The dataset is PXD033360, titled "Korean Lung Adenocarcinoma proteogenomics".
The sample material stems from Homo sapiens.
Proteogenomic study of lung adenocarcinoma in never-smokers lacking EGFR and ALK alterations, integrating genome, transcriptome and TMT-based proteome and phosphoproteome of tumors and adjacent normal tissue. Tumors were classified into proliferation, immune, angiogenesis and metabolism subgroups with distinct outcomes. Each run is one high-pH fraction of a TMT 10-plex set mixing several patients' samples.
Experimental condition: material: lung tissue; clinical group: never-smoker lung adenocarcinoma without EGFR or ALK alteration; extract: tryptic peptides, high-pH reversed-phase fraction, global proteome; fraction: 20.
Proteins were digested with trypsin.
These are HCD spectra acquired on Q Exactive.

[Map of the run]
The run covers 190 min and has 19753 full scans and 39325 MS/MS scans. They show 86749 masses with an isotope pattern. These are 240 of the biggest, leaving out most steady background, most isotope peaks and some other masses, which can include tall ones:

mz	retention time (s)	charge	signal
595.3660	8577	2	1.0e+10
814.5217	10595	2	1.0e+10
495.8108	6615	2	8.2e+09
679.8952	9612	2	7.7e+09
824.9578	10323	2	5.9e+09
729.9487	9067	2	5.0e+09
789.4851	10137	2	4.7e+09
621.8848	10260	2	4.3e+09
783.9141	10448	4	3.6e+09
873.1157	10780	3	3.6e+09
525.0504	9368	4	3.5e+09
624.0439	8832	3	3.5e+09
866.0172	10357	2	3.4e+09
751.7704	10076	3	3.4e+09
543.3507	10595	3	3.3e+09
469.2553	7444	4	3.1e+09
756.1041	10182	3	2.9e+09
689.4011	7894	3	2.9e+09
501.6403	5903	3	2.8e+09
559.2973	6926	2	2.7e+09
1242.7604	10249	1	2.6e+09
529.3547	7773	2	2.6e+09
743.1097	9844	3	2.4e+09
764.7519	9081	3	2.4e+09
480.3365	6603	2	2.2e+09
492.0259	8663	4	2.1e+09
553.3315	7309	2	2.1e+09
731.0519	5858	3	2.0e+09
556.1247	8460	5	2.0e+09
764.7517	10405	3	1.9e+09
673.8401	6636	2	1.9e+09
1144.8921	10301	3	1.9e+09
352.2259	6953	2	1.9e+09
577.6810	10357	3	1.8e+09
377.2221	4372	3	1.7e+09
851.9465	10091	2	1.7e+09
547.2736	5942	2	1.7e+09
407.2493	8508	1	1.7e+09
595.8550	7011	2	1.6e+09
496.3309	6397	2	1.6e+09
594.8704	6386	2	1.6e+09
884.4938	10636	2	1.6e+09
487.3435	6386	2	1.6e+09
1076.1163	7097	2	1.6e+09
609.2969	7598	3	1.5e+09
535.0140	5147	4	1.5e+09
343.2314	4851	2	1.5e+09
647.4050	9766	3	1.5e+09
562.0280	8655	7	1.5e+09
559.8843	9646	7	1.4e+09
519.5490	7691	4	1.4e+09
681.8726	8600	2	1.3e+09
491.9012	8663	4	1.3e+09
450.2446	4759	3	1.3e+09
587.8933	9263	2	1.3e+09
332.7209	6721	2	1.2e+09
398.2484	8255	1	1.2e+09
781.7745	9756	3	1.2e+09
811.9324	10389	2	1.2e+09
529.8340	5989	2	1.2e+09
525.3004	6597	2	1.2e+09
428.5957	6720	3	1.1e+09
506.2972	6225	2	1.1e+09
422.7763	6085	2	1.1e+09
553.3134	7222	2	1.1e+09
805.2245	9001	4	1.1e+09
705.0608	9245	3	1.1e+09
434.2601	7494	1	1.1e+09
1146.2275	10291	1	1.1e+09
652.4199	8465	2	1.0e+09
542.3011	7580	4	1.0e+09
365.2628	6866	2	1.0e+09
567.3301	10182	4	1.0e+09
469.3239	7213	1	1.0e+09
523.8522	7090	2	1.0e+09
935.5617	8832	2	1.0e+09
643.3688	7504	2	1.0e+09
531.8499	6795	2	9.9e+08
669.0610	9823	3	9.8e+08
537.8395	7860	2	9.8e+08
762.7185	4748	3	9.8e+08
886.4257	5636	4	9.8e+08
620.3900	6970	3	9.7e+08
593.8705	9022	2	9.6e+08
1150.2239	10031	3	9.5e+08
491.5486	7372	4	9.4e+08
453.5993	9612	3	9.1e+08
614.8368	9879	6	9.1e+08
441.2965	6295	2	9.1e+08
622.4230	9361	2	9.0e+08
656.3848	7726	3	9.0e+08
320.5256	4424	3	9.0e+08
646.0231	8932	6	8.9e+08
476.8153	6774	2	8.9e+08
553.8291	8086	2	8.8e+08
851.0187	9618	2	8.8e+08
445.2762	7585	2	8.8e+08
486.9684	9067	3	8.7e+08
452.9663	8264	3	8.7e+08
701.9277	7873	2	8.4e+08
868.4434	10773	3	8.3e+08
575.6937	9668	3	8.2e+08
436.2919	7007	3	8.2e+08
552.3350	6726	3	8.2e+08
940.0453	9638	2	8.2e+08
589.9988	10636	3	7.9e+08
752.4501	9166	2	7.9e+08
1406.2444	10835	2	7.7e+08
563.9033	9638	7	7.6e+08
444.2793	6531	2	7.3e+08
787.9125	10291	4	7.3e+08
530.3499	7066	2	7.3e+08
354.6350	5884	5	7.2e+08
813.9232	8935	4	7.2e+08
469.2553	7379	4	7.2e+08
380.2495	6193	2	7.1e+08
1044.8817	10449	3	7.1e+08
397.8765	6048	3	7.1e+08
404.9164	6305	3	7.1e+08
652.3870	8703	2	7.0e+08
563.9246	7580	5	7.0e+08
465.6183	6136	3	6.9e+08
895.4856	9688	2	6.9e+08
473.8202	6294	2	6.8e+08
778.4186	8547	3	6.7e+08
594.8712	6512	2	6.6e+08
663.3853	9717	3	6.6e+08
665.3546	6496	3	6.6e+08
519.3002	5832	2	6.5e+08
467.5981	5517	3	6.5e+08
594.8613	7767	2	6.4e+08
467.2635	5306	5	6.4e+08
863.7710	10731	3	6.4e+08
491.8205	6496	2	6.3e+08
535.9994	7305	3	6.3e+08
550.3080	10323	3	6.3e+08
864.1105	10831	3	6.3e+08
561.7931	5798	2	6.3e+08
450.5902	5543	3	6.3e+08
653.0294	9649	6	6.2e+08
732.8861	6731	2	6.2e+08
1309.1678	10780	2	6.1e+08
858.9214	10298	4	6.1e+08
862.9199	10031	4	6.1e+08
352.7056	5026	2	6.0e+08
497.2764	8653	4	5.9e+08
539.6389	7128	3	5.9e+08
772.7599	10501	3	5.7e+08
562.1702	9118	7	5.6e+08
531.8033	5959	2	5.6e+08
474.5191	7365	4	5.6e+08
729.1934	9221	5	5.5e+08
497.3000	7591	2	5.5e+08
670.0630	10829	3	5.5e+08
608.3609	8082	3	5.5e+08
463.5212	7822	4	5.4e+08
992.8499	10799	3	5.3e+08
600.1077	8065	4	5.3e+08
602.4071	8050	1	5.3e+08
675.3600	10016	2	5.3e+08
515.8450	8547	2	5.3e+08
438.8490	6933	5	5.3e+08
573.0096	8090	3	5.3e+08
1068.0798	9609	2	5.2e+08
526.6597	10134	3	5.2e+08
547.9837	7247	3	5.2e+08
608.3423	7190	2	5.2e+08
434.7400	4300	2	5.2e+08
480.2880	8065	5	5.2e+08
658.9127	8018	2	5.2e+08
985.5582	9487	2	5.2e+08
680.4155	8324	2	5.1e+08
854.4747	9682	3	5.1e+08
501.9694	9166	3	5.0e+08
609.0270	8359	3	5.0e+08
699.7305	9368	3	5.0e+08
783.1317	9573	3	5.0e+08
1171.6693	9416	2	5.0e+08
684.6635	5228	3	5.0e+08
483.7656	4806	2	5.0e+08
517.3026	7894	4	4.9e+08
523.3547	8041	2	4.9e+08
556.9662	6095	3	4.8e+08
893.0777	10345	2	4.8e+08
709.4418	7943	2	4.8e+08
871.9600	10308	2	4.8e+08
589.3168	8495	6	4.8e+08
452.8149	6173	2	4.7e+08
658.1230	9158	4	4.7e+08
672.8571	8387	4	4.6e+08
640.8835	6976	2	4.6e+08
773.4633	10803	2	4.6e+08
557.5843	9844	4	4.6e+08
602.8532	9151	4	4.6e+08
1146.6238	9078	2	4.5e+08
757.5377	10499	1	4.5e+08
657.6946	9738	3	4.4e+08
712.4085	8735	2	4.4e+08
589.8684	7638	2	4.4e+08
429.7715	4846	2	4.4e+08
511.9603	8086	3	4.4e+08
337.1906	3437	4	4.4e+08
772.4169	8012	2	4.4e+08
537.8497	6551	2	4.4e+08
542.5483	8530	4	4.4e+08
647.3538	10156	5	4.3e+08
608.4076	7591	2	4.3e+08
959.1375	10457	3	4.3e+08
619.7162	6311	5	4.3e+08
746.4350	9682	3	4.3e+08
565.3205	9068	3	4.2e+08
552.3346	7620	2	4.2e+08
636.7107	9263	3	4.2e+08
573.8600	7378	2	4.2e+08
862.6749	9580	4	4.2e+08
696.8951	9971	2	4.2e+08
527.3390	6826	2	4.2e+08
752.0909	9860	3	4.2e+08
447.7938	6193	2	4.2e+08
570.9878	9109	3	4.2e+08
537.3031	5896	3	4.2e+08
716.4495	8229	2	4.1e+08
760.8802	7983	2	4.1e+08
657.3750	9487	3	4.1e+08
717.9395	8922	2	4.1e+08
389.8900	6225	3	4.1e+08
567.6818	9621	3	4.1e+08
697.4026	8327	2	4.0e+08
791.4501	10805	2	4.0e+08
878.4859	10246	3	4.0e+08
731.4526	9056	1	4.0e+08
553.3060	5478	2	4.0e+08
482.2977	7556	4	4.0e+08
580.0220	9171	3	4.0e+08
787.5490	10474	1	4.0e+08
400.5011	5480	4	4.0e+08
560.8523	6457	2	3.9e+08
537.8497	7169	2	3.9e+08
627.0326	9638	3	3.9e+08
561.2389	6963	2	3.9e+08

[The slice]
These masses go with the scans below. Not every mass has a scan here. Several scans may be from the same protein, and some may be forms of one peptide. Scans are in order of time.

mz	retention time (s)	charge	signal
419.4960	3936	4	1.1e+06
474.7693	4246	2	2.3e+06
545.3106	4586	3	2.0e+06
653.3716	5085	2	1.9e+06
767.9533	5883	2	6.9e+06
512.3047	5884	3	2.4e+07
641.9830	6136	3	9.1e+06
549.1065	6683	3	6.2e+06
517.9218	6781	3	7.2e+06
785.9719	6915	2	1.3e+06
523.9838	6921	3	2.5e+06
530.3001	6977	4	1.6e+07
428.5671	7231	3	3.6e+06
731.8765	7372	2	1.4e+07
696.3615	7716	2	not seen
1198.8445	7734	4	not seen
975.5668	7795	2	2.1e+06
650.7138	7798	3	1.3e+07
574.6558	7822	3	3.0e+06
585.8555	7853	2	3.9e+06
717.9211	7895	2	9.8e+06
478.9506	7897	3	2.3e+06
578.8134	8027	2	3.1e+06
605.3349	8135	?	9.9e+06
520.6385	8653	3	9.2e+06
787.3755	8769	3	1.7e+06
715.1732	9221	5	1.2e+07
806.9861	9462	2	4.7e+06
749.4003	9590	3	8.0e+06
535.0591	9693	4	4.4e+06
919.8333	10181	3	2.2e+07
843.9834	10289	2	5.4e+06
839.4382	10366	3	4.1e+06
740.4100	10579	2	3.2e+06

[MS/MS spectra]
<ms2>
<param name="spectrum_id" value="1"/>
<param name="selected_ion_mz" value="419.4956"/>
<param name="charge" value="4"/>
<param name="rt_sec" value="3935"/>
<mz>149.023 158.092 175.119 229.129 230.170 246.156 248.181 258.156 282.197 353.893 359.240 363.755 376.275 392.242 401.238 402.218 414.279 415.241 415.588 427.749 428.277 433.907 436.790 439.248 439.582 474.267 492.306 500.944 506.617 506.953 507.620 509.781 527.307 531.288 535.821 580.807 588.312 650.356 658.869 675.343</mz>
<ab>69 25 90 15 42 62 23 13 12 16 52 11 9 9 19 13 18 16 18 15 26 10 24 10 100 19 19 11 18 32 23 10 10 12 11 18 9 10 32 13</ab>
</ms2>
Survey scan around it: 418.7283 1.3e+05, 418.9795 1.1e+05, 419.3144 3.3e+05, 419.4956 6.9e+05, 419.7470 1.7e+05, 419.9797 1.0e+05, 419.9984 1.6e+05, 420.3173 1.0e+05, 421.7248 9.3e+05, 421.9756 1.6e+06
Fragment annotation:
y1+	175.119
y2+	246.156
y3+	359.240
y4+	474.267
y5+	588.312
y6+	675.343
b3++	436.790
b6+++	401.238
b7++	658.869
b7+++	439.582
y1-NH3+	158.092
y2-NH3+	229.129
b2-NH3++	363.755
b3-NH3++	428.277
b4-NH3++	492.306
b5-NH3++	535.821
b7-NH3++	650.356
precursor-NH3++++	415.241
cleaved tag	230.170
Interpretation: (tmt)-K(tmt)REQSNDIAR (near certain, 99%)

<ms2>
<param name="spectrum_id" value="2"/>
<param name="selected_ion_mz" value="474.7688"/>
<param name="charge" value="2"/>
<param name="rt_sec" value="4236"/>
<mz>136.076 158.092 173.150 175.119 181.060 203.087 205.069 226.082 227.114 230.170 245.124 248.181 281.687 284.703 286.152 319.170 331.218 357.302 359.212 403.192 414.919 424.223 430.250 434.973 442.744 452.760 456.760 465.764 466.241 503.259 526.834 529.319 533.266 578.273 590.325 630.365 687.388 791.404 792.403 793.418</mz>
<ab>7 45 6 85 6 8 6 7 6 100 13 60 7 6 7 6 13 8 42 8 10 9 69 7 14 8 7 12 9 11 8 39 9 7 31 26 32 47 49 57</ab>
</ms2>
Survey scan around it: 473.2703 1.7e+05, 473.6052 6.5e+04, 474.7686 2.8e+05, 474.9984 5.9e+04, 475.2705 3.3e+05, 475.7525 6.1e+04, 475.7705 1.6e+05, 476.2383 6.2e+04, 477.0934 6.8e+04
Fragment annotation:
y1+	175.119
y3+	319.170
y6+	590.325
b1+	359.212
b2+	430.250
b3+	529.319
b4+	630.365
b5+	687.388
y1-NH3+	158.092
y2-NH3+	245.124
y4-NH3+	403.192
a1+	331.218
precursor-H2O++	465.764
cleaved tag	230.170
Interpretation: (tmt)-EAVTGSR (near certain, 98%)

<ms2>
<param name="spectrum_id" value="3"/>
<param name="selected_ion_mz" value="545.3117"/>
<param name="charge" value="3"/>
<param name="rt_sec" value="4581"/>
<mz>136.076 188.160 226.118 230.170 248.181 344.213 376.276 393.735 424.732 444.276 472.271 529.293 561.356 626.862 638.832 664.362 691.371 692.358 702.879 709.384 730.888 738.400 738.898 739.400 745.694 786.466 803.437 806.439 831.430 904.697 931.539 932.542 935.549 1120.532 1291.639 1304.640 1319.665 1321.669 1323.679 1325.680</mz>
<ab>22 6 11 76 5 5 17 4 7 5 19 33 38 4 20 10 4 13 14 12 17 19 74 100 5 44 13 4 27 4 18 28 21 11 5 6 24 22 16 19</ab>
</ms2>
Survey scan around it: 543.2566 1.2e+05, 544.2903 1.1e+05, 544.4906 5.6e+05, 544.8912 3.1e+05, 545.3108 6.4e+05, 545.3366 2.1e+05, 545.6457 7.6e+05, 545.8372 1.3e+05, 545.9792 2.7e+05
Fragment annotation:
y1+	376.276
y3+	561.356
y5+	786.466
y5++	393.735
b2+	344.213
b3+	472.271
b4+	529.293
b5+	692.358
b6++	424.732
b6-NH3+	831.430
a3+	444.276
a5+	664.362
Imm-Y	136.076
cleaved tag	230.170
Interpretation: (tmt)-GGQGYRPQGQK(tmt) (near certain, 99%)

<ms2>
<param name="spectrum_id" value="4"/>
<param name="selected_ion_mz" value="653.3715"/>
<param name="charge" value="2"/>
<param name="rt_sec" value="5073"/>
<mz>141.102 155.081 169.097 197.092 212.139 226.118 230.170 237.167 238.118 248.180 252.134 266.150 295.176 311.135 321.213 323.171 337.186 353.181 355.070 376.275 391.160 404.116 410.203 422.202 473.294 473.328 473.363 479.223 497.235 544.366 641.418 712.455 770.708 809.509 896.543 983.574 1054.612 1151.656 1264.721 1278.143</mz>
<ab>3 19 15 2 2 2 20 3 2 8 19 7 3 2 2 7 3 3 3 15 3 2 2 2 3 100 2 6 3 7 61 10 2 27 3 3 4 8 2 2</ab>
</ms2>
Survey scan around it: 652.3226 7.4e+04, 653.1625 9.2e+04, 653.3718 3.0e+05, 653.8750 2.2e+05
Fragment annotation:
y1+	376.275
y2+	473.328
y3+	544.366
y4+	641.418
y5+	712.455
y6+	809.509
y7+	896.543
y8+	983.574
y9+	1054.612
y10+	1151.656
b2+	155.081
b3+	252.134
b4+	323.171
b5+	410.203
b6+	497.235
b6-H2O+	479.223
a4+	295.176
int PA-CO	141.102
int PA	169.097
int PPA	266.150
int PAPA	337.186
int PPAS	353.181
cleaved tag	230.170
Interpretation: GPPASSPAPAPK(tmt) (near certain, 99%)

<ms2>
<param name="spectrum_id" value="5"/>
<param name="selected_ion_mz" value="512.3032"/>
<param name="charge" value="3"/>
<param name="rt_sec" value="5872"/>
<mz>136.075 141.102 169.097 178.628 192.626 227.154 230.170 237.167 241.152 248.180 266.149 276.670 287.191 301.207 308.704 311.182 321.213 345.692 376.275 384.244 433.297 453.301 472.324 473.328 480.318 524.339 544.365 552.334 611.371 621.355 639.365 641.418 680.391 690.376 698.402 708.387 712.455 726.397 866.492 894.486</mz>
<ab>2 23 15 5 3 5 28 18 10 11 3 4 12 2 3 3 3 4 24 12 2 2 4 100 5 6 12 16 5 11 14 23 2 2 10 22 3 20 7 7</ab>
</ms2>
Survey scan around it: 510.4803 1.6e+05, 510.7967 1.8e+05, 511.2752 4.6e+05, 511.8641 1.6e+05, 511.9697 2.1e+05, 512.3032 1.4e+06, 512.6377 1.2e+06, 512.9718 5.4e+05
Against scan 4, the neutral mass is about 229.16 Da heavier. The peaks in common include that scan's y1+, y2+, y3+, y4+ and y5+. Shifted by that mass: scan 4's b2+ to 384.244, b4+ to 552.334, b5+ to 639.365, b6+ to 726.397.
Fragment annotation:
y1+	376.275
y2+	473.328
y2++	237.167
y3+	544.365
y4+	641.418
y4++	321.213
y5+	712.455
b1+	287.191
b2+	384.244
b4+	552.334
b5+	639.365
b6+	726.397
b8+	894.486
b5-H2O+	621.355
b6-H2O+	708.387
a3+	453.301
a4+	524.339
a5+	611.371
a6+	698.402
a8+	866.492
int PA-CO	141.102
int PA	169.097
int PPA	266.149
cleaved tag	230.170
Interpretation: (tmt)-GPPASSPAPAPK(tmt) (near certain, 99%)

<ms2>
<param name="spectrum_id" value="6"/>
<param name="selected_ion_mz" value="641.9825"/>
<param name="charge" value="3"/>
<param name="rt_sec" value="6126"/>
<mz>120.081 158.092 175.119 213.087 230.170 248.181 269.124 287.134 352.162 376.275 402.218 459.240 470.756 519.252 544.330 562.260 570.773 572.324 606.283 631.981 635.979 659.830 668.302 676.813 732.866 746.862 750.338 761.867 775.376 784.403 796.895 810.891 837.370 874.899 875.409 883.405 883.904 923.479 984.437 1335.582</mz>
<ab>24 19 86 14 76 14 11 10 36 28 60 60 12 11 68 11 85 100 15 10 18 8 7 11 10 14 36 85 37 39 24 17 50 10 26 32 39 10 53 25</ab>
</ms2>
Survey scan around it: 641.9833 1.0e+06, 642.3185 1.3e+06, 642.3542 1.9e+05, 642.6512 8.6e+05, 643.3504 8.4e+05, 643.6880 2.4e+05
Fragment annotation:
y1+	175.119
y5+	519.252
y6+	606.283
y8+	750.338
y9+	837.370
y10+	984.437
y11++	570.773
y13++	676.813
y15++	761.867
b2+	402.218
b3+	459.240
b4+	572.324
b6+	784.403
b7++	470.756
b11++	659.830
b13++	746.862
b14++	775.376
b15++	810.891
b16++	875.409
y1-NH3+	158.092
y2-NH3+	287.134
y11-NH3++	562.260
y13-NH3+	1335.582
y13-NH3++	668.302
b7-NH3+	923.479
a4+	544.330
precursor-H2O+++	635.979
int PD	213.087
Imm-F	120.081
cleaved tag	230.170
Interpretation: (tmt)-GDGIPDRFSGSSSGAER (near certain, 99%)

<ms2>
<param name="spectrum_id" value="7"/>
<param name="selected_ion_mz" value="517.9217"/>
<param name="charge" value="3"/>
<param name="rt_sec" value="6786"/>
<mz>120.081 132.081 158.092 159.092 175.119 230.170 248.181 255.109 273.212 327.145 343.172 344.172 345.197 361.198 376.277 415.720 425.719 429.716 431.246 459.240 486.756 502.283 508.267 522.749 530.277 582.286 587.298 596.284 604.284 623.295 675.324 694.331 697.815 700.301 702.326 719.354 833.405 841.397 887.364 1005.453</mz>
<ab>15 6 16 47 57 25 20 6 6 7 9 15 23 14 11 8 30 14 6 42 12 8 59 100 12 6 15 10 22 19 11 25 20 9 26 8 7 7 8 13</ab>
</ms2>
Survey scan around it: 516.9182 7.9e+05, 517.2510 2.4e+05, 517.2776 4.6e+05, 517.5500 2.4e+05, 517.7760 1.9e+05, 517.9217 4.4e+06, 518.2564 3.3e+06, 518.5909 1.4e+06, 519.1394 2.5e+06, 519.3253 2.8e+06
Fragment annotation:
y1+	175.119
y2+	361.198
y3+	508.267
y4+	623.295
y5+	694.331
y6++	425.719
y10++	604.284
b1+	345.197
b2+	459.240
b3+	530.277
b4+	587.298
b5+	702.326
b6++	429.716
b8++	522.749
b9++	596.284
y1-NH3+	158.092
y2-NH3+	344.172
y6-NH3+	833.405
y8-NH3+	1005.453
b6-NH3+	841.397
a2+	431.246
a3+	502.283
int DRA	343.172
Imm-F	120.081
Imm-W	159.092
cleaved tag	230.170
Interpretation: (tmt)-DNAGDRADFWR (near certain, 99%)

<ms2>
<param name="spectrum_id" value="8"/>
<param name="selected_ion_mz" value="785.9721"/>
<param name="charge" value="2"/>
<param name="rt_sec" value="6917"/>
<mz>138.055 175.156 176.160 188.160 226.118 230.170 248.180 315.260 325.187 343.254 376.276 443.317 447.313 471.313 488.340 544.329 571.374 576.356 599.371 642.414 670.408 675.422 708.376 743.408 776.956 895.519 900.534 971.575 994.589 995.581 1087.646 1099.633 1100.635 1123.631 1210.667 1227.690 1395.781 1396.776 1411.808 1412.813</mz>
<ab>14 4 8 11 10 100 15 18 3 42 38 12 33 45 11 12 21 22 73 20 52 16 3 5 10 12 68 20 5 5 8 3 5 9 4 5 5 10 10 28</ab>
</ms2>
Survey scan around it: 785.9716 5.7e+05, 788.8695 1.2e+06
Fragment annotation:
y1+	376.276
y2+	447.313
y3+	576.356
y4+	675.422
y6+	900.534
y7+	971.575
y8+	1099.633
y9+	1227.690
b1+	343.254
b2+	471.313
b3+	599.371
b4+	670.408
b6+	895.519
b7+	994.589
b8+	1123.631
y9-NH3+	1210.667
a1+	315.260
a2+	443.317
a3+	571.374
a4+	642.414
precursor-NH3++	776.956
int PQ	226.118
int PQV	325.187
cleaved tag	230.170
y8+ isotope	1100.635
Interpretation: (tmt)-LQQAPQVEAK(tmt) isolated at M+1 (near certain, 99%)

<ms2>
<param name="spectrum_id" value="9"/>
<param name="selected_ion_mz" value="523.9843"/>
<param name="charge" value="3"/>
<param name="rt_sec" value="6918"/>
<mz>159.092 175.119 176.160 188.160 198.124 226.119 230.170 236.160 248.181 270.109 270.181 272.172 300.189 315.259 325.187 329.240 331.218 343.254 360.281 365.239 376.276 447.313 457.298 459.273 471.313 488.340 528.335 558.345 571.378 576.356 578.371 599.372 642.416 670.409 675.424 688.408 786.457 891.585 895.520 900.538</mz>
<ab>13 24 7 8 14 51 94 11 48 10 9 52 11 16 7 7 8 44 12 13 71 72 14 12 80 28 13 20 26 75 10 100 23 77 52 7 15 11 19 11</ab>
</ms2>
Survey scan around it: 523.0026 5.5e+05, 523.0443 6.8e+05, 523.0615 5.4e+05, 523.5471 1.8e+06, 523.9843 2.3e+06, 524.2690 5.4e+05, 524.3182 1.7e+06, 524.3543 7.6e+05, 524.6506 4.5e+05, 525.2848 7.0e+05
Fragment annotation:
y1+	376.276
y2+	447.313
y3+	576.356
y4+	675.424
y6+	900.538
b1+	343.254
b2+	471.313
b3+	599.372
b4+	670.409
b6+	895.520
y3-H2O+	558.345
y5-NH3+	786.457
a1+	315.259
a3+	571.378
a4+	642.416
int PQ-CO	198.124
int PQ	226.119
int PQV	325.187
cleaved tag	230.170
Interpretation: (tmt)-LQQAPQVEAK(tmt) (near certain, 99%)

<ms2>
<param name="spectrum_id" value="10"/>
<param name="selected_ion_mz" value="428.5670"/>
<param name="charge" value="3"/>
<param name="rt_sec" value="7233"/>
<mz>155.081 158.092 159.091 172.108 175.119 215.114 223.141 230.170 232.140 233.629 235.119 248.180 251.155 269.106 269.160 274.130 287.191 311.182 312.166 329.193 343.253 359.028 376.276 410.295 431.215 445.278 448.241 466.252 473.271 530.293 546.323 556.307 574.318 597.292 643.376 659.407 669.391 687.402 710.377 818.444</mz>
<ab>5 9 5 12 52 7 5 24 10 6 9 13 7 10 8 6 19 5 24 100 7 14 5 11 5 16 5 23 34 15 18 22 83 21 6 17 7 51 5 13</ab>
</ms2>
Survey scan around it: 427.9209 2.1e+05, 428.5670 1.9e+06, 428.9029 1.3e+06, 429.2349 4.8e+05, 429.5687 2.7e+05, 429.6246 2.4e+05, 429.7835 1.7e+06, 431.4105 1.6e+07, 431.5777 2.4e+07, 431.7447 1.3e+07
Fragment annotation:
y1+	175.119
y2+	232.140
y3+	329.193
y4+	466.252
y4++	233.629
y5+	597.292
y6+	710.377
b1+	287.191
b2+	473.271
b3+	574.318
b4+	687.402
b5+	818.444
y1-NH3+	158.092
y2-NH3+	215.114
y3-H2O+	311.182
y3-NH3+	312.166
y4-H2O+	448.241
b3-H2O+	556.307
b4-H2O+	669.391
a2+	445.278
a3+	546.323
a4+	659.407
int PG	155.081
int HP	235.119
int MH	269.106
Imm-W	159.091
cleaved tag	230.170
Interpretation: (tmt)-GWTLMHPGR (near certain, 99%)

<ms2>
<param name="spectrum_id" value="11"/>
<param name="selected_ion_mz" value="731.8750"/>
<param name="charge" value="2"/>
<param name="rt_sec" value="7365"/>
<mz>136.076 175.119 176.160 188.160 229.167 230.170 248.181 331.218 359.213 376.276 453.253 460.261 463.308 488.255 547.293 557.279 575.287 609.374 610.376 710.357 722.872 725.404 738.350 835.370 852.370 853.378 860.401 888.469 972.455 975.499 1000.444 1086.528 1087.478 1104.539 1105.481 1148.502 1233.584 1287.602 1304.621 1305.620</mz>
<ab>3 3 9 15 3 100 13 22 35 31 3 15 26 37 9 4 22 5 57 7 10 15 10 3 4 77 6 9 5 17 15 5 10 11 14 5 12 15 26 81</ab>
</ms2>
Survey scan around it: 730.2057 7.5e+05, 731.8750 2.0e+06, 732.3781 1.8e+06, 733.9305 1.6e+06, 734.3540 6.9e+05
Fragment annotation:
y1+	376.276
y2+	463.308
y3+	610.376
y4+	725.404
y5+	888.469
y6+	975.499
y7+	1104.539
b1+	359.213
b2+	488.255
b3+	575.287
b4+	738.350
b5+	853.378
b6+	1000.444
b7+	1087.478
y7-H2O+	1086.528
b3-H2O+	557.279
b5-H2O+	835.370
a1+	331.218
a2+	460.261
a3+	547.293
a4+	710.357
a6+	972.455
precursor-H2O++	722.872
Imm-Y	136.076
cleaved tag	230.170
Interpretation: (tmt)-EESYDFSK(tmt) (near certain, 99%)

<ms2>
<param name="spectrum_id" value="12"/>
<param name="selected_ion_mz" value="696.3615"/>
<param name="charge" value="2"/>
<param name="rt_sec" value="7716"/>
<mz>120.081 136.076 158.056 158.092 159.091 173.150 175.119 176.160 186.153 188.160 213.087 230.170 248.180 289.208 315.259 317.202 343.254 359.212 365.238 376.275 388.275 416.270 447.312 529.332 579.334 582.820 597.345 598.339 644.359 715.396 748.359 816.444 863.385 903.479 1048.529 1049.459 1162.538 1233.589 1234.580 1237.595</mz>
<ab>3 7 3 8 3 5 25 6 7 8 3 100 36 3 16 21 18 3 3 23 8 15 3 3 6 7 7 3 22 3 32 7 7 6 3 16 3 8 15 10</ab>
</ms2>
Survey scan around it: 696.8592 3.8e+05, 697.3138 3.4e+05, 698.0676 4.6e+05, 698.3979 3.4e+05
Fragment annotation:
y1+	175.119
y7+	748.359
y8+	863.385
y9+	1049.459
b1+	343.254
b2+	529.332
b3+	644.359
b4+	715.396
b5+	816.444
b6+	903.479
y1-NH3+	158.092
a1+	315.259
Imm-W	159.091
cleaved tag	230.170
Interpretation: (tmt)-LWDATSANER (near certain, 99%)

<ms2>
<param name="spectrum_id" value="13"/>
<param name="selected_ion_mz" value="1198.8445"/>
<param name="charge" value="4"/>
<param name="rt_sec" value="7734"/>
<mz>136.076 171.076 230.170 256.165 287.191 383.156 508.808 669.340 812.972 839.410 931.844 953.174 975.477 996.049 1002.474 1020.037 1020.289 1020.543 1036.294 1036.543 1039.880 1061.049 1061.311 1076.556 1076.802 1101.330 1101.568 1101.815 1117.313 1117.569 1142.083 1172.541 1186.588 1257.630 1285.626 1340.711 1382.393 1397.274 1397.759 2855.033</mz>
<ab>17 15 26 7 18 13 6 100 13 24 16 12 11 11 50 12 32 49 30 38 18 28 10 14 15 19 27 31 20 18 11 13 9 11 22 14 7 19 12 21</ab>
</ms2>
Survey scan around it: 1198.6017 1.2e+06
Fragment annotation: no ion series assigned
Interpretation: none found

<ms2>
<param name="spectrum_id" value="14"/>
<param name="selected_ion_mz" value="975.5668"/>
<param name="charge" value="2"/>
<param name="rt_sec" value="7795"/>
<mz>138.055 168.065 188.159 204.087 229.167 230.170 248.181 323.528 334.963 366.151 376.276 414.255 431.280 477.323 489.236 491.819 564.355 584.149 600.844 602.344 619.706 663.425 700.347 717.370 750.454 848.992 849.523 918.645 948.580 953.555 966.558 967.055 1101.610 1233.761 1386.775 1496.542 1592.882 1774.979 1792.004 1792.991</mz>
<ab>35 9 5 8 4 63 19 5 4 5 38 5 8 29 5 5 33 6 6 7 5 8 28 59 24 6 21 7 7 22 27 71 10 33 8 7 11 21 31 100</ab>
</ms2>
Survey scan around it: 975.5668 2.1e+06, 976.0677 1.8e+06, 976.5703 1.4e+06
Fragment annotation:
y1+	376.276
y2+	477.323
y3+	564.355
y4+	663.425
y5+	750.454
y6+	849.523
y10+	1233.761
b3+	602.344
b4+	717.370
b8+	1101.610
b9++	600.844
b11+	1386.775
b4-NH3+	700.347
precursor-H2O++	966.558
precursor-NH3++	967.055
cleaved tag	230.170
Interpretation: (tmt)-SREDLTAVVSVSTK(tmt) (near certain, 99%)

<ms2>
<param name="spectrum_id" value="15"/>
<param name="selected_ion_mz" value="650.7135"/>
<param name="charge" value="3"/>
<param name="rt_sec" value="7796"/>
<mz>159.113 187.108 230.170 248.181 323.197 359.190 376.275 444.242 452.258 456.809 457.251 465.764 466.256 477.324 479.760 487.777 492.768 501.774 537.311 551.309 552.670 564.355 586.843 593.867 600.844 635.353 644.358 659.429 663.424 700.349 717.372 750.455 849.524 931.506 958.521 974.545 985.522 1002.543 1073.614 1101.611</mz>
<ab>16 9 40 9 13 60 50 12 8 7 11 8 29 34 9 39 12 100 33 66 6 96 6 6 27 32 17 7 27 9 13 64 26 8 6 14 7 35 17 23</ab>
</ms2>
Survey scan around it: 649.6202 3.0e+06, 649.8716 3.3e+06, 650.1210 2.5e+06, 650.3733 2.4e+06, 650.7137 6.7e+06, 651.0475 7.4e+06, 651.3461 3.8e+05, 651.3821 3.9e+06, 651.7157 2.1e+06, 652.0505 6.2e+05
Same neutral mass as scan 14, at another charge and at about the same time. Shared peaks include that scan's b8+, b9++, y1+, y2+, y3+, y4+, y5+ and y6+.
Fragment annotation:
y1+	376.275
y2+	477.324
y3+	564.355
y4+	663.424
y5+	750.455
y6+	849.524
b4+	717.372
b4++	359.190
b6+	931.506
b6++	466.256
b7+	1002.543
b7++	501.774
b8+	1101.611
b8++	551.309
b9++	600.844
b10++	644.358
b4-NH3+	700.349
b6-H2O++	457.251
b7-NH3+	985.522
b7-H2O++	492.768
b10-H2O++	635.353
a7+	974.545
a8+	1073.614
int VS-CO	159.113
int VS	187.108
cleaved tag	230.170
Interpretation: (tmt)-SREDLTAVVSVSTK(tmt) (near certain, 99%)

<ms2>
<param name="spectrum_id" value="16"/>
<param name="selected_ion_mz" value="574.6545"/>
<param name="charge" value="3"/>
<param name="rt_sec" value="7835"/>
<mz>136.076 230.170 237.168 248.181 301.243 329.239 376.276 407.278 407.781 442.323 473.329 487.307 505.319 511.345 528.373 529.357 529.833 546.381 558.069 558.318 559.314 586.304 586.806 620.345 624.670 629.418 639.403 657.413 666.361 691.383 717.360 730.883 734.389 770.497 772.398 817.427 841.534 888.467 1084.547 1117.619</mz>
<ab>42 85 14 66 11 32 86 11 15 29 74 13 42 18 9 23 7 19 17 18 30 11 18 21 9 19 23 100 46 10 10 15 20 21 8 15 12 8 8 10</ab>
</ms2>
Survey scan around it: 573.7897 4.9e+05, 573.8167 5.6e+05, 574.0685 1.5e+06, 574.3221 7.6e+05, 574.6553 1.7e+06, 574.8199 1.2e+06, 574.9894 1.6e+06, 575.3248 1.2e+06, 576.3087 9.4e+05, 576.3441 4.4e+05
Fragment annotation:
y1+	376.276
y2+	505.319
y3+	620.345
y4+	734.389
b1+	329.239
b2+	442.323
b3+	529.357
b4+	657.413
b5+	770.497
b6+	841.534
y2-H2O+	487.307
y4-NH3+	717.360
y5-CH4SO+	817.427
y6-CH4SO+	888.467
b3-H2O+	511.345
b4-H2O+	639.403
a1+	301.243
a4+	629.418
cleaved tag	230.170
Interpretation: (tmt)-VISQIAM(ox)NDEK(tmt) (near certain, 99%)

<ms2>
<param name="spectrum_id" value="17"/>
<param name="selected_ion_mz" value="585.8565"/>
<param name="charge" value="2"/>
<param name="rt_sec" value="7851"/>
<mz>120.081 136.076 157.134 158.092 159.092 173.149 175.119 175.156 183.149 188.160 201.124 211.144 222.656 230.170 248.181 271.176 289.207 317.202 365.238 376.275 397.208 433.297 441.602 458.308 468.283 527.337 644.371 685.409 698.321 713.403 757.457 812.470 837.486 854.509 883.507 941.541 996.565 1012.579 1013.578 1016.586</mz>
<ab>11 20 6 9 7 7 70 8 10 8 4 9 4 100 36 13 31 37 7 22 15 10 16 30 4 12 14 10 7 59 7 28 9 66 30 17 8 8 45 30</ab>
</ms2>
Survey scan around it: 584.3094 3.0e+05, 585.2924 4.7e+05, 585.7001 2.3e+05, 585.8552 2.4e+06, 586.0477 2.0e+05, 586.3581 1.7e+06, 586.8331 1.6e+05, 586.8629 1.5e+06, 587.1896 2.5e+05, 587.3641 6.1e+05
Fragment annotation:
y1+	175.119
y4+	458.308
y6+	644.371
y7+	757.457
y8+	854.509
b1+	317.202
b3+	527.337
b5+	713.403
b6+	812.470
b7+	883.507
y1-NH3+	158.092
y2-NH3+	271.176
y8-NH3+	837.486
a1+	289.207
a5+	685.409
int PL-CO	183.149
int PL	211.144
int PLGE	397.208
cleaved tag	230.170
Interpretation: (tmt)-SPLGEVAIR (near certain, 99%)

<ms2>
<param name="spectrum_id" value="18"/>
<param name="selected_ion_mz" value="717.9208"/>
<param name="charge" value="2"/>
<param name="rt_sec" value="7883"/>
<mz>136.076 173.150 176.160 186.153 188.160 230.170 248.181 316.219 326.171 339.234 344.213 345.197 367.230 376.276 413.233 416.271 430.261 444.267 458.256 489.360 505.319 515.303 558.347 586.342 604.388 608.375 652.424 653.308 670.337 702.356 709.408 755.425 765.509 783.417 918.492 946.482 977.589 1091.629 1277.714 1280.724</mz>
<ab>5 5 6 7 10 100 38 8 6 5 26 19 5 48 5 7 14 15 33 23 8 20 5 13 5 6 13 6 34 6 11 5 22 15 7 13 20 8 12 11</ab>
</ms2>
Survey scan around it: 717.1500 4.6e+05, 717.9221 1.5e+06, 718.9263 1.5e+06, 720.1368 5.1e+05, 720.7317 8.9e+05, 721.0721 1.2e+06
Fragment annotation:
y1+	376.276
y2+	489.360
y3+	652.424
y4+	765.509
y6+	977.589
y7+	1091.629
b1+	344.213
b2+	458.256
b4+	670.337
b5+	783.417
b6+	946.482
b4-NH3+	653.308
a1+	316.219
a2+	430.261
a5+	755.425
a6+	918.492
precursor-NH3++	709.408
int PDL	326.171
Imm-Y	136.076
cleaved tag	230.170
Interpretation: (tmt)-NNPDLYLK(tmt) (near certain, 99%)

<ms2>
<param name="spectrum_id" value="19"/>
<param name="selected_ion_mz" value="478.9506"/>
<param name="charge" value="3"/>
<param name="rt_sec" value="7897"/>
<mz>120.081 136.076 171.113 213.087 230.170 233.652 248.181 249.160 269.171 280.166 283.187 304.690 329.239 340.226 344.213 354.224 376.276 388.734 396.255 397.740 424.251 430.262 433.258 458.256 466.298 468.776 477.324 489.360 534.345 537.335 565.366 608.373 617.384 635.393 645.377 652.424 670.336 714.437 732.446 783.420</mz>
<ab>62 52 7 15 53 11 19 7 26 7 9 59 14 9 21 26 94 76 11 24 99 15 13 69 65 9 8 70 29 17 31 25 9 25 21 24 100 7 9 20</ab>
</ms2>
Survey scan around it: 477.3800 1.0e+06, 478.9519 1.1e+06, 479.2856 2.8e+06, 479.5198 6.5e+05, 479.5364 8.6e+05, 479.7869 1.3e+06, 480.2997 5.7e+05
Same neutral mass as scan 18, in a different charge state and at about the same time. Recurring here: that scan's b1+, b2+, b4+, b5+, y1+, y2+ and y3+.
Fragment annotation:
y1+	376.276
y2+	489.360
y3+	652.424
b1+	344.213
b2+	458.256
b4+	670.336
b5+	783.420
y3-NH3+	635.393
a2+	430.262
Imm-Y	136.076
cleaved tag	230.170
Interpretation: (tmt)-NNPDLYLK(tmt) (near certain, 99%)

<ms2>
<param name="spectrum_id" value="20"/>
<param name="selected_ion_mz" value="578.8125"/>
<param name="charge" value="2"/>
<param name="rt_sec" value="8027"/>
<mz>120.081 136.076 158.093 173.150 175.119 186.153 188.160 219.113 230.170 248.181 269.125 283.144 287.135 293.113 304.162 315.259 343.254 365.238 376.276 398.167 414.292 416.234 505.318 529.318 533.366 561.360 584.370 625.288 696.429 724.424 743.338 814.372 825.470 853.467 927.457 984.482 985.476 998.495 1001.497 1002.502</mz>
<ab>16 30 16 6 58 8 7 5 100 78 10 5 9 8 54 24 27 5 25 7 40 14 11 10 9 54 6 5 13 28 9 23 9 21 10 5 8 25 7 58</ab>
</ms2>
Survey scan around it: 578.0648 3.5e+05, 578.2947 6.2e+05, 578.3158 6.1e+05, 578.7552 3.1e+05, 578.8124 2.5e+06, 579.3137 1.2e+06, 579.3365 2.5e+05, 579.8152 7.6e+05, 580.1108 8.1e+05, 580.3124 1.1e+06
Fragment annotation:
y1+	175.119
y2+	304.162
y5+	743.338
y6+	814.372
b1+	343.254
b2+	414.292
b3+	561.360
b4+	724.424
b5+	853.467
y1-NH3+	158.093
y2-NH3+	287.135
a1+	315.259
a3+	533.366
a4+	696.429
a5+	825.470
int AF	219.113
int YE	293.113
Imm-F	120.081
Imm-Y	136.076
cleaved tag	230.170
Interpretation: (tmt)-IAFYEER (near certain, 99%)

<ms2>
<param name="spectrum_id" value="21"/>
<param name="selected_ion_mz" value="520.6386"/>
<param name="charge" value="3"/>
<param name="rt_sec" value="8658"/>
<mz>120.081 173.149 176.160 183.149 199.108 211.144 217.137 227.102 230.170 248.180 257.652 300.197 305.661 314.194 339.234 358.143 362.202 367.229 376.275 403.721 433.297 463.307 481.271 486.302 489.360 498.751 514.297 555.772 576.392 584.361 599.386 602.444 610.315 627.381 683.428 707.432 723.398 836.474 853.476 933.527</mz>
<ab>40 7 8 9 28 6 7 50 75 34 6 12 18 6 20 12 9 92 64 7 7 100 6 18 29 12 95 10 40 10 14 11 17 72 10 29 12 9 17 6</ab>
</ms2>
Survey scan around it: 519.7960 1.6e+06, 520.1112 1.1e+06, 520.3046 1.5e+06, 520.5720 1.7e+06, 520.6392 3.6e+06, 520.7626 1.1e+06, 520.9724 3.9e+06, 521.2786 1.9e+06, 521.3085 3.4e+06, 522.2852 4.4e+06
Fragment annotation:
y1+	376.275
y2+	463.307
y3+	576.392
y4+	707.432
y5+	836.474
y6+	933.527
b1+	367.229
b2+	514.297
b2++	257.652
b3+	627.381
b3++	314.194
b5+	853.476
a1+	339.234
a2+	486.302
a3+	599.386
int LP-CO	183.149
int PE-CO	199.108
int LP	211.144
int PE	227.102
int PEM	358.143
Imm-F	120.081
cleaved tag	230.170
Interpretation: (tmt)-HFLPEMLSK(tmt) (near certain, 99%)

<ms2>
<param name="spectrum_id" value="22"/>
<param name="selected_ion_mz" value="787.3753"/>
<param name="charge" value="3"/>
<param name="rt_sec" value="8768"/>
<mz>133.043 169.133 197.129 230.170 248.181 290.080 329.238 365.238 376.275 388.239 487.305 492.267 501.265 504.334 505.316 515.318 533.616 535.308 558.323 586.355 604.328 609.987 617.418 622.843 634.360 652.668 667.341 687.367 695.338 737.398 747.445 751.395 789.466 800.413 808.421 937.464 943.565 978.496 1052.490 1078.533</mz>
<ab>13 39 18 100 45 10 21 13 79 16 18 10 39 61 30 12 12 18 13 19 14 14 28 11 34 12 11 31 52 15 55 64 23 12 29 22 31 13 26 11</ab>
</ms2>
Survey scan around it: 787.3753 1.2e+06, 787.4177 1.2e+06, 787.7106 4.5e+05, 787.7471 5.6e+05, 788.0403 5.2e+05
Fragment annotation:
y1+	376.275
y2+	504.334
y3+	617.418
y5+	789.466
y7+	1078.533
b2+	388.239
b3+	535.308
b4+	695.338
b5+	808.421
b6+	937.464
b7+	1052.490
y2-NH3+	487.305
a4+	667.341
Imm-C(cam)	133.043
cleaved tag	230.170
Interpretation: (tmt)-ASFC(cam)LEDTEC(cam)EGDIQK(tmt) (near certain, 99%)

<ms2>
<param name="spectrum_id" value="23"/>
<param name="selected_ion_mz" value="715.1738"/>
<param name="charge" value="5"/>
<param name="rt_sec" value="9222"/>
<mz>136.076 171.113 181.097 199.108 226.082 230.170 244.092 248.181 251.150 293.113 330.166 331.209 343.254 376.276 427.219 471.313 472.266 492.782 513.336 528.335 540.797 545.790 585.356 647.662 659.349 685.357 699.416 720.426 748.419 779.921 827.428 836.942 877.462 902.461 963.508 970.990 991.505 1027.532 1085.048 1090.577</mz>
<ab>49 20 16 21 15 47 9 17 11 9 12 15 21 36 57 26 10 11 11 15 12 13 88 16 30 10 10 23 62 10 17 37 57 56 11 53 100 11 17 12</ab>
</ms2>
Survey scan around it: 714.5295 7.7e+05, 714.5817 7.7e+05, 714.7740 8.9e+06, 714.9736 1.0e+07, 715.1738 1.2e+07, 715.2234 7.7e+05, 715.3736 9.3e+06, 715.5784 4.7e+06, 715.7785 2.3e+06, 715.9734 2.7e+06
Fragment annotation:
y1+	376.276
y2+	513.336
y3+	699.416
y5++	492.782
y8++	659.349
y10++	779.921
y11++	836.942
y12++	902.461
y13++	970.990
y13+++	647.662
y14++	1027.532
y14+++	685.357
y15++	1085.048
y18+++	827.428
b1+	343.254
b2+	471.313
b3+	528.335
b4+	585.356
b5+	748.419
b6+	877.462
b7+	991.505
b8+	1090.577
a5+	720.426
a7+	963.508
int IG	171.113
int PT-H2O	181.097
int PT	199.108
int EN-H2O	226.082
int EN	244.092
int IH	251.150
int YE	293.113
int TID	330.166
int PTID	427.219
Imm-Y	136.076
cleaved tag	230.170
Interpretation: (tmt)-IQGGYENVPTIDIHMNQIGFEREWHK(tmt) isolated at M+2 (near certain, 99%)

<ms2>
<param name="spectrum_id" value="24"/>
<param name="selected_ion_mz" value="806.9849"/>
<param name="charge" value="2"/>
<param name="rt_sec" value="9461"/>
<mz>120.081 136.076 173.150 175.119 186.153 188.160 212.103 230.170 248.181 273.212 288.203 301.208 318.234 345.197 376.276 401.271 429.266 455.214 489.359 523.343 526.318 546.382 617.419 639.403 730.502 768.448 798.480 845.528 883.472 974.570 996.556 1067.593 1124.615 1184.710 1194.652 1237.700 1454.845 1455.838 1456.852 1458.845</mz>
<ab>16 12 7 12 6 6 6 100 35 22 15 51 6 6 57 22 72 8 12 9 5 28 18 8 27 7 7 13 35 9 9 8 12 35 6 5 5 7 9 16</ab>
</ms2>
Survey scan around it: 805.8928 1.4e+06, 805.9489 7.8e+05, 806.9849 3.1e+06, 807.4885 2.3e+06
Fragment annotation:
y1+	376.276
y2+	489.359
y3+	546.382
y4+	617.419
y5+	730.502
y6+	845.528
y7+	974.570
y9+	1184.710
b1+	301.208
b2+	429.266
b3+	526.318
b4+	639.403
b5+	768.448
b6+	883.472
b7+	996.556
b8+	1067.593
b9+	1124.615
b10+	1237.700
a1+	273.212
a2+	401.271
precursor-NH3++	798.480
int PLED	455.214
cleaved tag	230.170
Interpretation: (tmt)-AQPLEDLAGLK(tmt) (near certain, 99%)

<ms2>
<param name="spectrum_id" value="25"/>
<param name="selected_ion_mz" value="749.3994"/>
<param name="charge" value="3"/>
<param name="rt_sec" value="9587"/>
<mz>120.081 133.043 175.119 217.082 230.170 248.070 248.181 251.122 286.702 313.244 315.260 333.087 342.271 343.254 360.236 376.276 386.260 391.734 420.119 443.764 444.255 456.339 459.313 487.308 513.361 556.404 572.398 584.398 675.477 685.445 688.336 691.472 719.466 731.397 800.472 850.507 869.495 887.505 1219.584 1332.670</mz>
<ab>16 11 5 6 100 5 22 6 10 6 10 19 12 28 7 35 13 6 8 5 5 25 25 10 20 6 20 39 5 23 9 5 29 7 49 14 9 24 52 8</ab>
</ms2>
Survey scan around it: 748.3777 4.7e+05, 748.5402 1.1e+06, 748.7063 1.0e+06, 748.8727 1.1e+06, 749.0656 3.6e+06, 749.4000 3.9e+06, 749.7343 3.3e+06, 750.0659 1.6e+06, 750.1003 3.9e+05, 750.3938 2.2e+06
Fragment annotation:
y1+	376.276
b1+	343.254
b2+	456.339
b3+	513.361
b4+	584.398
b5+	685.445
b6+	800.472
b7+	887.505
b10+	1219.584
b11+	1332.670
y2-CH4SO+	459.313
y3-CH4SO+	572.398
y4-CH4SO+	719.466
y5-CH4SO+	850.507
b7-H2O+	869.495
a1+	315.260
a4+	556.404
int TD	217.082
int SC(cam)	248.070
int C(cam)GD	333.087
int DSC(cam)G	420.119
Imm-F	120.081
Imm-C(cam)	133.043
cleaved tag	230.170
Interpretation: (tmt)-IIGATDSC(cam)GDLMFLM(ox)K(tmt) (toss-up, 50%); (tmt)-IIGATDSC(cam)GDLM(ox)FLMK(tmt) (toss-up, 40%)

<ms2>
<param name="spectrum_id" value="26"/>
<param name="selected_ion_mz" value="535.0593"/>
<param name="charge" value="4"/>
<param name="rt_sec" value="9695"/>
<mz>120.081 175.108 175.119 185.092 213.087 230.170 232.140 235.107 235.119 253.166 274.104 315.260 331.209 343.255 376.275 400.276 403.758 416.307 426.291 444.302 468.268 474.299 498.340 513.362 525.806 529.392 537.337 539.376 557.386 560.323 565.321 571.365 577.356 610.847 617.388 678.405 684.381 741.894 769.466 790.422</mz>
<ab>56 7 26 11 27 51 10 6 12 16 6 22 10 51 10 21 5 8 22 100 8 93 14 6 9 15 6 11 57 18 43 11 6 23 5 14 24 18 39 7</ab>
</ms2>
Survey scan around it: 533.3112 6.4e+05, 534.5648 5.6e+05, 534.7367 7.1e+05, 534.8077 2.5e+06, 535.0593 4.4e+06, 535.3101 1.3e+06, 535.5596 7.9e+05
Fragment annotation:
y1+	175.119
y2+	232.140
y3+	331.209
y4+	468.268
y5+	565.321
y6+	678.405
y8++	474.299
y10++	560.323
y11++	610.847
y12++	684.381
y13++	741.894
y14++	790.422
b1+	343.255
b2+	444.302
b3+	557.386
b5+	769.466
b2-H2O+	426.291
b3-H2O+	539.376
a1+	315.260
a2+	416.307
a3+	529.392
int PD-CO	185.092
int PD	213.087
int PH	235.119
int TGD	274.104
Imm-F	120.081
cleaved tag	230.170
Interpretation: (tmt)-ITLPDFTGDLRIPHVGR isolated at M+1 (near certain, 99%)

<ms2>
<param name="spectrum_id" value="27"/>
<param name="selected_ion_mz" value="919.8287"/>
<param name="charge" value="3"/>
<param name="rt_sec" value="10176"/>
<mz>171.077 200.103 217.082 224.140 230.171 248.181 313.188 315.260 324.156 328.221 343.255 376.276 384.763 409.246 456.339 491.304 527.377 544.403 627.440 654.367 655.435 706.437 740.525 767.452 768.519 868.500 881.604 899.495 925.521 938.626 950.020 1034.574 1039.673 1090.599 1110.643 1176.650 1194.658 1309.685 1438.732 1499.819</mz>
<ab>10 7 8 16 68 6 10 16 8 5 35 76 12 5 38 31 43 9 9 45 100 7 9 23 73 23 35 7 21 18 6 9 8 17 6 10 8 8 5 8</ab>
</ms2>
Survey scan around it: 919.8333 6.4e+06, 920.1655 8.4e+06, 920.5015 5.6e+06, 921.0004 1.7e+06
Fragment annotation:
y1+	376.276
y2+	491.304
y3+	654.367
y4+	767.452
y5+	868.500
y6+	925.521
b1+	343.255
b2+	456.339
b3+	527.377
b4+	655.435
b5+	768.519
b6+	881.604
b7+	938.626
b8+	1039.673
b12+	1499.819
y9-CH4SO+	1194.658
y10-CH4SO+	1309.685
y11-CH4SO+	1438.732
a1+	315.260
a4+	627.440
a5+	740.525
int AQ	200.103
int SE	217.082
int LAQ	313.188
cleaved tag	230.171
Interpretation: (tmt)-LLAQLLGTSEEDSM(ox)VGTLYDK(tmt) (near certain, 99%)

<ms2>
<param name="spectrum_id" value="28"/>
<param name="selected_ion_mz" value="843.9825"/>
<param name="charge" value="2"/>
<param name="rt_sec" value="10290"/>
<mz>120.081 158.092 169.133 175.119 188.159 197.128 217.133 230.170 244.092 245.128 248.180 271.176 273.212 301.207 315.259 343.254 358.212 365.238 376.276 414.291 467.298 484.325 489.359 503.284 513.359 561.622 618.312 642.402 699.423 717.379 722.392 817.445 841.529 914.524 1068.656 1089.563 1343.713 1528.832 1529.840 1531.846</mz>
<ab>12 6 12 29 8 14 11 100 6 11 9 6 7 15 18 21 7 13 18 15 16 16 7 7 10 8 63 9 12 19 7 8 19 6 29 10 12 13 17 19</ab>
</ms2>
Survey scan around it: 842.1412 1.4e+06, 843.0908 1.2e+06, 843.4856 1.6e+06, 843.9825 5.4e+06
Fragment annotation:
y1+	175.119
y4+	484.325
y7+	841.529
y9+	1068.656
y11+	1343.713
b1+	343.254
b2+	503.284
b3+	618.312
b4+	717.379
b7+	1089.563
y1-NH3+	158.092
y2-NH3+	271.176
y4-NH3+	467.298
a1+	315.259
int PV-CO	169.133
int PV	197.128
int PF-CO	217.133
int PF	245.128
int PFL	358.212
Imm-F	120.081
cleaved tag	230.170
Interpretation: (tmt)-LC(cam)DVQPFLPVLR isolated at M+1 (near certain, 99%)

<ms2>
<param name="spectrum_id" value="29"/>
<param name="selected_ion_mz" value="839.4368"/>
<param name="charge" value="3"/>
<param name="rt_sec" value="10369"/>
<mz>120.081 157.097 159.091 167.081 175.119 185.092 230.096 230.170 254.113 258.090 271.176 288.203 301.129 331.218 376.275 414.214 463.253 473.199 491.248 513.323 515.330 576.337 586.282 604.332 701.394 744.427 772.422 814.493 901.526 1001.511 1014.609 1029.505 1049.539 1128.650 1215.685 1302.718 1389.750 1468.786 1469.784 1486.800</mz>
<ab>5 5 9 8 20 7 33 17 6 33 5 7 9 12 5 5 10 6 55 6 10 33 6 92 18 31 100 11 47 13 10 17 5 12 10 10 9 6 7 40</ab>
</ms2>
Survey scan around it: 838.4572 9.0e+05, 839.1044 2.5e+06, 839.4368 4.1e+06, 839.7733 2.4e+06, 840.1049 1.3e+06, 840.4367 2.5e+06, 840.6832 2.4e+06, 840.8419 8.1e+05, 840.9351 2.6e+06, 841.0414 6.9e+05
Fragment annotation:
y1+	175.119
y2+	288.203
y4+	515.330
y6+	814.493
y7+	901.526
y8+	1014.609
y9+	1128.650
y10+	1215.685
y11+	1302.718
y12+	1389.750
y13+	1486.800
b1+	331.218
b2+	491.248
b3+	604.332
b5+	772.422
b7+	1029.505
y2-NH3+	271.176
y13-H2O+	1468.786
y13-NH3+	1469.784
a2+	463.253
a3+	576.337
a5+	744.427
a7+	1001.511
int PS-CO	157.097
int PS-H2O	167.081
int PS	185.092
int PC(cam)-CO	230.096
int PC(cam)	258.090
int WN	301.129
int LWN	414.214
int PSSSN	473.199
int PSSSNI	586.282
Imm-W	159.091
cleaved tag	230.170
Interpretation: (tmt)-TC(cam)LPAPC(cam)PSSSNISLWNILR isolated at M+1 (near certain, 99%)

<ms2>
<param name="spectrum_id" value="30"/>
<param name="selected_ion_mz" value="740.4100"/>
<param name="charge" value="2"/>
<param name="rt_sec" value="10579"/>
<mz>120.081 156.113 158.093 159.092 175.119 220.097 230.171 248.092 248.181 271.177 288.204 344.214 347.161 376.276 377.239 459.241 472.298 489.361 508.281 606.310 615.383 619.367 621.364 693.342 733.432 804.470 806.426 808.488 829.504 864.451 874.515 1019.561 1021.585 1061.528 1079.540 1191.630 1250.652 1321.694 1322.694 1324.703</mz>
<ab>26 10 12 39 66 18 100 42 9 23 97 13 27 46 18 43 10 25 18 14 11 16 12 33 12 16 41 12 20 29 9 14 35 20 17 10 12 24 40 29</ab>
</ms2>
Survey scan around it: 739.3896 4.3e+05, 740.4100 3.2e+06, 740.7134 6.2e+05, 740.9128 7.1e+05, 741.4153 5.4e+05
Fragment annotation:
y1+	175.119
y2+	288.204
y7+	874.515
y8+	1021.585
b1+	344.214
b2+	459.241
b3+	606.310
b4+	693.342
b5+	806.426
b7+	1079.540
y1-NH3+	158.093
y2-NH3+	271.177
b7-H2O+	1061.528
Imm-F	120.081
Imm-W	159.092
cleaved tag	230.171
Interpretation: (tmt)-NDFSIWSILR (near certain, 99%)
Further peaks fit a co-eluting peptide: (tmt)-FMLQDVIDLR (2+, m/z 739.92): b2+ 508.281, y5+ 615.383, b3+ 621.364, b5+ 864.451, b8+ 1191.630

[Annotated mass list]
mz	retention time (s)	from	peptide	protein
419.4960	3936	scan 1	(tmt)-K(tmt)REQSNDIAR	CBX5
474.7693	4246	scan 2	(tmt)-EAVTGSR	LOXL2
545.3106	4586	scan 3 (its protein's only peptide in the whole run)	(tmt)-GGQGYRPQGQK(tmt)	SPATS2 (rests on one peptide)
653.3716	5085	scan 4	GPPASSPAPAPK(tmt)	ZYX
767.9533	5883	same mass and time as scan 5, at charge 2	(tmt)-GPPASSPAPAPK(tmt)	ZYX
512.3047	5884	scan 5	(tmt)-GPPASSPAPAPK(tmt)	ZYX
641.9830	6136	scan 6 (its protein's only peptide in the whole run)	(tmt)-GDGIPDRFSGSSSGAER	IGLV4-69 (rests on one peptide)
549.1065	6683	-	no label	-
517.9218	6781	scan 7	(tmt)-DNAGDRADFWR	TJP2
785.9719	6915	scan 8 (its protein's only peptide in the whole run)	(tmt)-LQQAPQVEAK(tmt) isolated at M+1	TNS4 (rests on one peptide)
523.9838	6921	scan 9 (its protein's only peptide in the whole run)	(tmt)-LQQAPQVEAK(tmt)	TNS4 (rests on one peptide)
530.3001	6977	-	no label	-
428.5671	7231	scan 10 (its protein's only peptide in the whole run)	(tmt)-GWTLMHPGR	PLOD1 (rests on one peptide)
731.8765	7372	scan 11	(tmt)-EESYDFSK(tmt)	TJP2
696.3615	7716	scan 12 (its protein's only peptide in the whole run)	(tmt)-LWDATSANER	APAF1 (rests on one peptide)
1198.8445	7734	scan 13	no label	-
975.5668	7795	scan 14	(tmt)-SREDLTAVVSVSTK(tmt)	TJP2
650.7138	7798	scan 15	(tmt)-SREDLTAVVSVSTK(tmt)	TJP2
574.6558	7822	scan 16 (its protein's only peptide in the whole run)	(tmt)-VISQIAM(ox)NDEK(tmt)	SLC34A2 (rests on one peptide)
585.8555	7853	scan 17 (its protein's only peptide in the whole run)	(tmt)-SPLGEVAIR	CPNE3 (rests on one peptide)
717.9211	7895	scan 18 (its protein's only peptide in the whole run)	(tmt)-NNPDLYLK(tmt)	TATDN1 (rests on one peptide)
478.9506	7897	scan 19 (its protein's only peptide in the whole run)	(tmt)-NNPDLYLK(tmt)	TATDN1 (rests on one peptide)
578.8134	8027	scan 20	(tmt)-IAFYEER	CBX5 (or a close relative)
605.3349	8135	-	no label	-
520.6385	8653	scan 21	(tmt)-HFLPEMLSK(tmt)	EIF4G2
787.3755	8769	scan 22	(tmt)-ASFC(cam)LEDTEC(cam)EGDIQK(tmt)	LOXL2
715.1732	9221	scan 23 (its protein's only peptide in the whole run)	(tmt)-IQGGYENVPTIDIHMNQIGFEREWHK(tmt) isolated at M+2	PLOD1 (rests on one peptide)
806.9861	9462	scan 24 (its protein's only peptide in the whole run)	(tmt)-AQPLEDLAGLK(tmt)	MKI67 (rests on one peptide)
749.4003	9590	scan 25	(tmt)-IIGATDSC(cam)GDLMFLM(ox)K(tmt) (site uncertain)	CBX5
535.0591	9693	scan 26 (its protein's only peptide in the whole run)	(tmt)-ITLPDFTGDLRIPHVGR isolated at M+1	LBP (rests on one peptide)
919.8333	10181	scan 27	(tmt)-LLAQLLGTSEEDSM(ox)VGTLYDK(tmt)	MYG1
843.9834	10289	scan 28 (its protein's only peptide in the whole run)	(tmt)-LC(cam)DVQPFLPVLR isolated at M+1	PIK3CD (rests on one peptide)
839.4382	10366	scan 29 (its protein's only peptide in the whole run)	(tmt)-TC(cam)LPAPC(cam)PSSSNISLWNILR isolated at M+1	OSBPL3 (rests on one peptide)
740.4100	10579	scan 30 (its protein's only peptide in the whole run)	(tmt)-NDFSIWSILR	OSBPL1A (rests on one peptide)

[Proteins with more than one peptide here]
- Scans 1, 20 and 25: 3 peptides of Chromobox protein homolog 5 (CBX5, P45973). These scans cover residues 106-115, 126-141 and 165-171 of its 191 residues. 1 of the peptides could also come from a close relative.
- Scans 2 and 22: 2 peptides of Lysyl oxidase homolog 2 (LOXL2, Q9Y4K0). These scans cover residues 374-380 and 654-669 of its 774 residues.
- Scans 7, 11, 14 and 15: 3 peptides of Tight junction protein 2 (TJP2, Q9UDY2). These scans cover residues 677-687, 702-715 and 1004-1011 of its 1190 residues.
- Scans 10 and 23: 2 peptides of Procollagen-lysine,2-oxoglutarate 5-dioxygenase 1 (PLOD1, Q02809). These scans cover residues 589-614 and 695-703 of its 727 residues.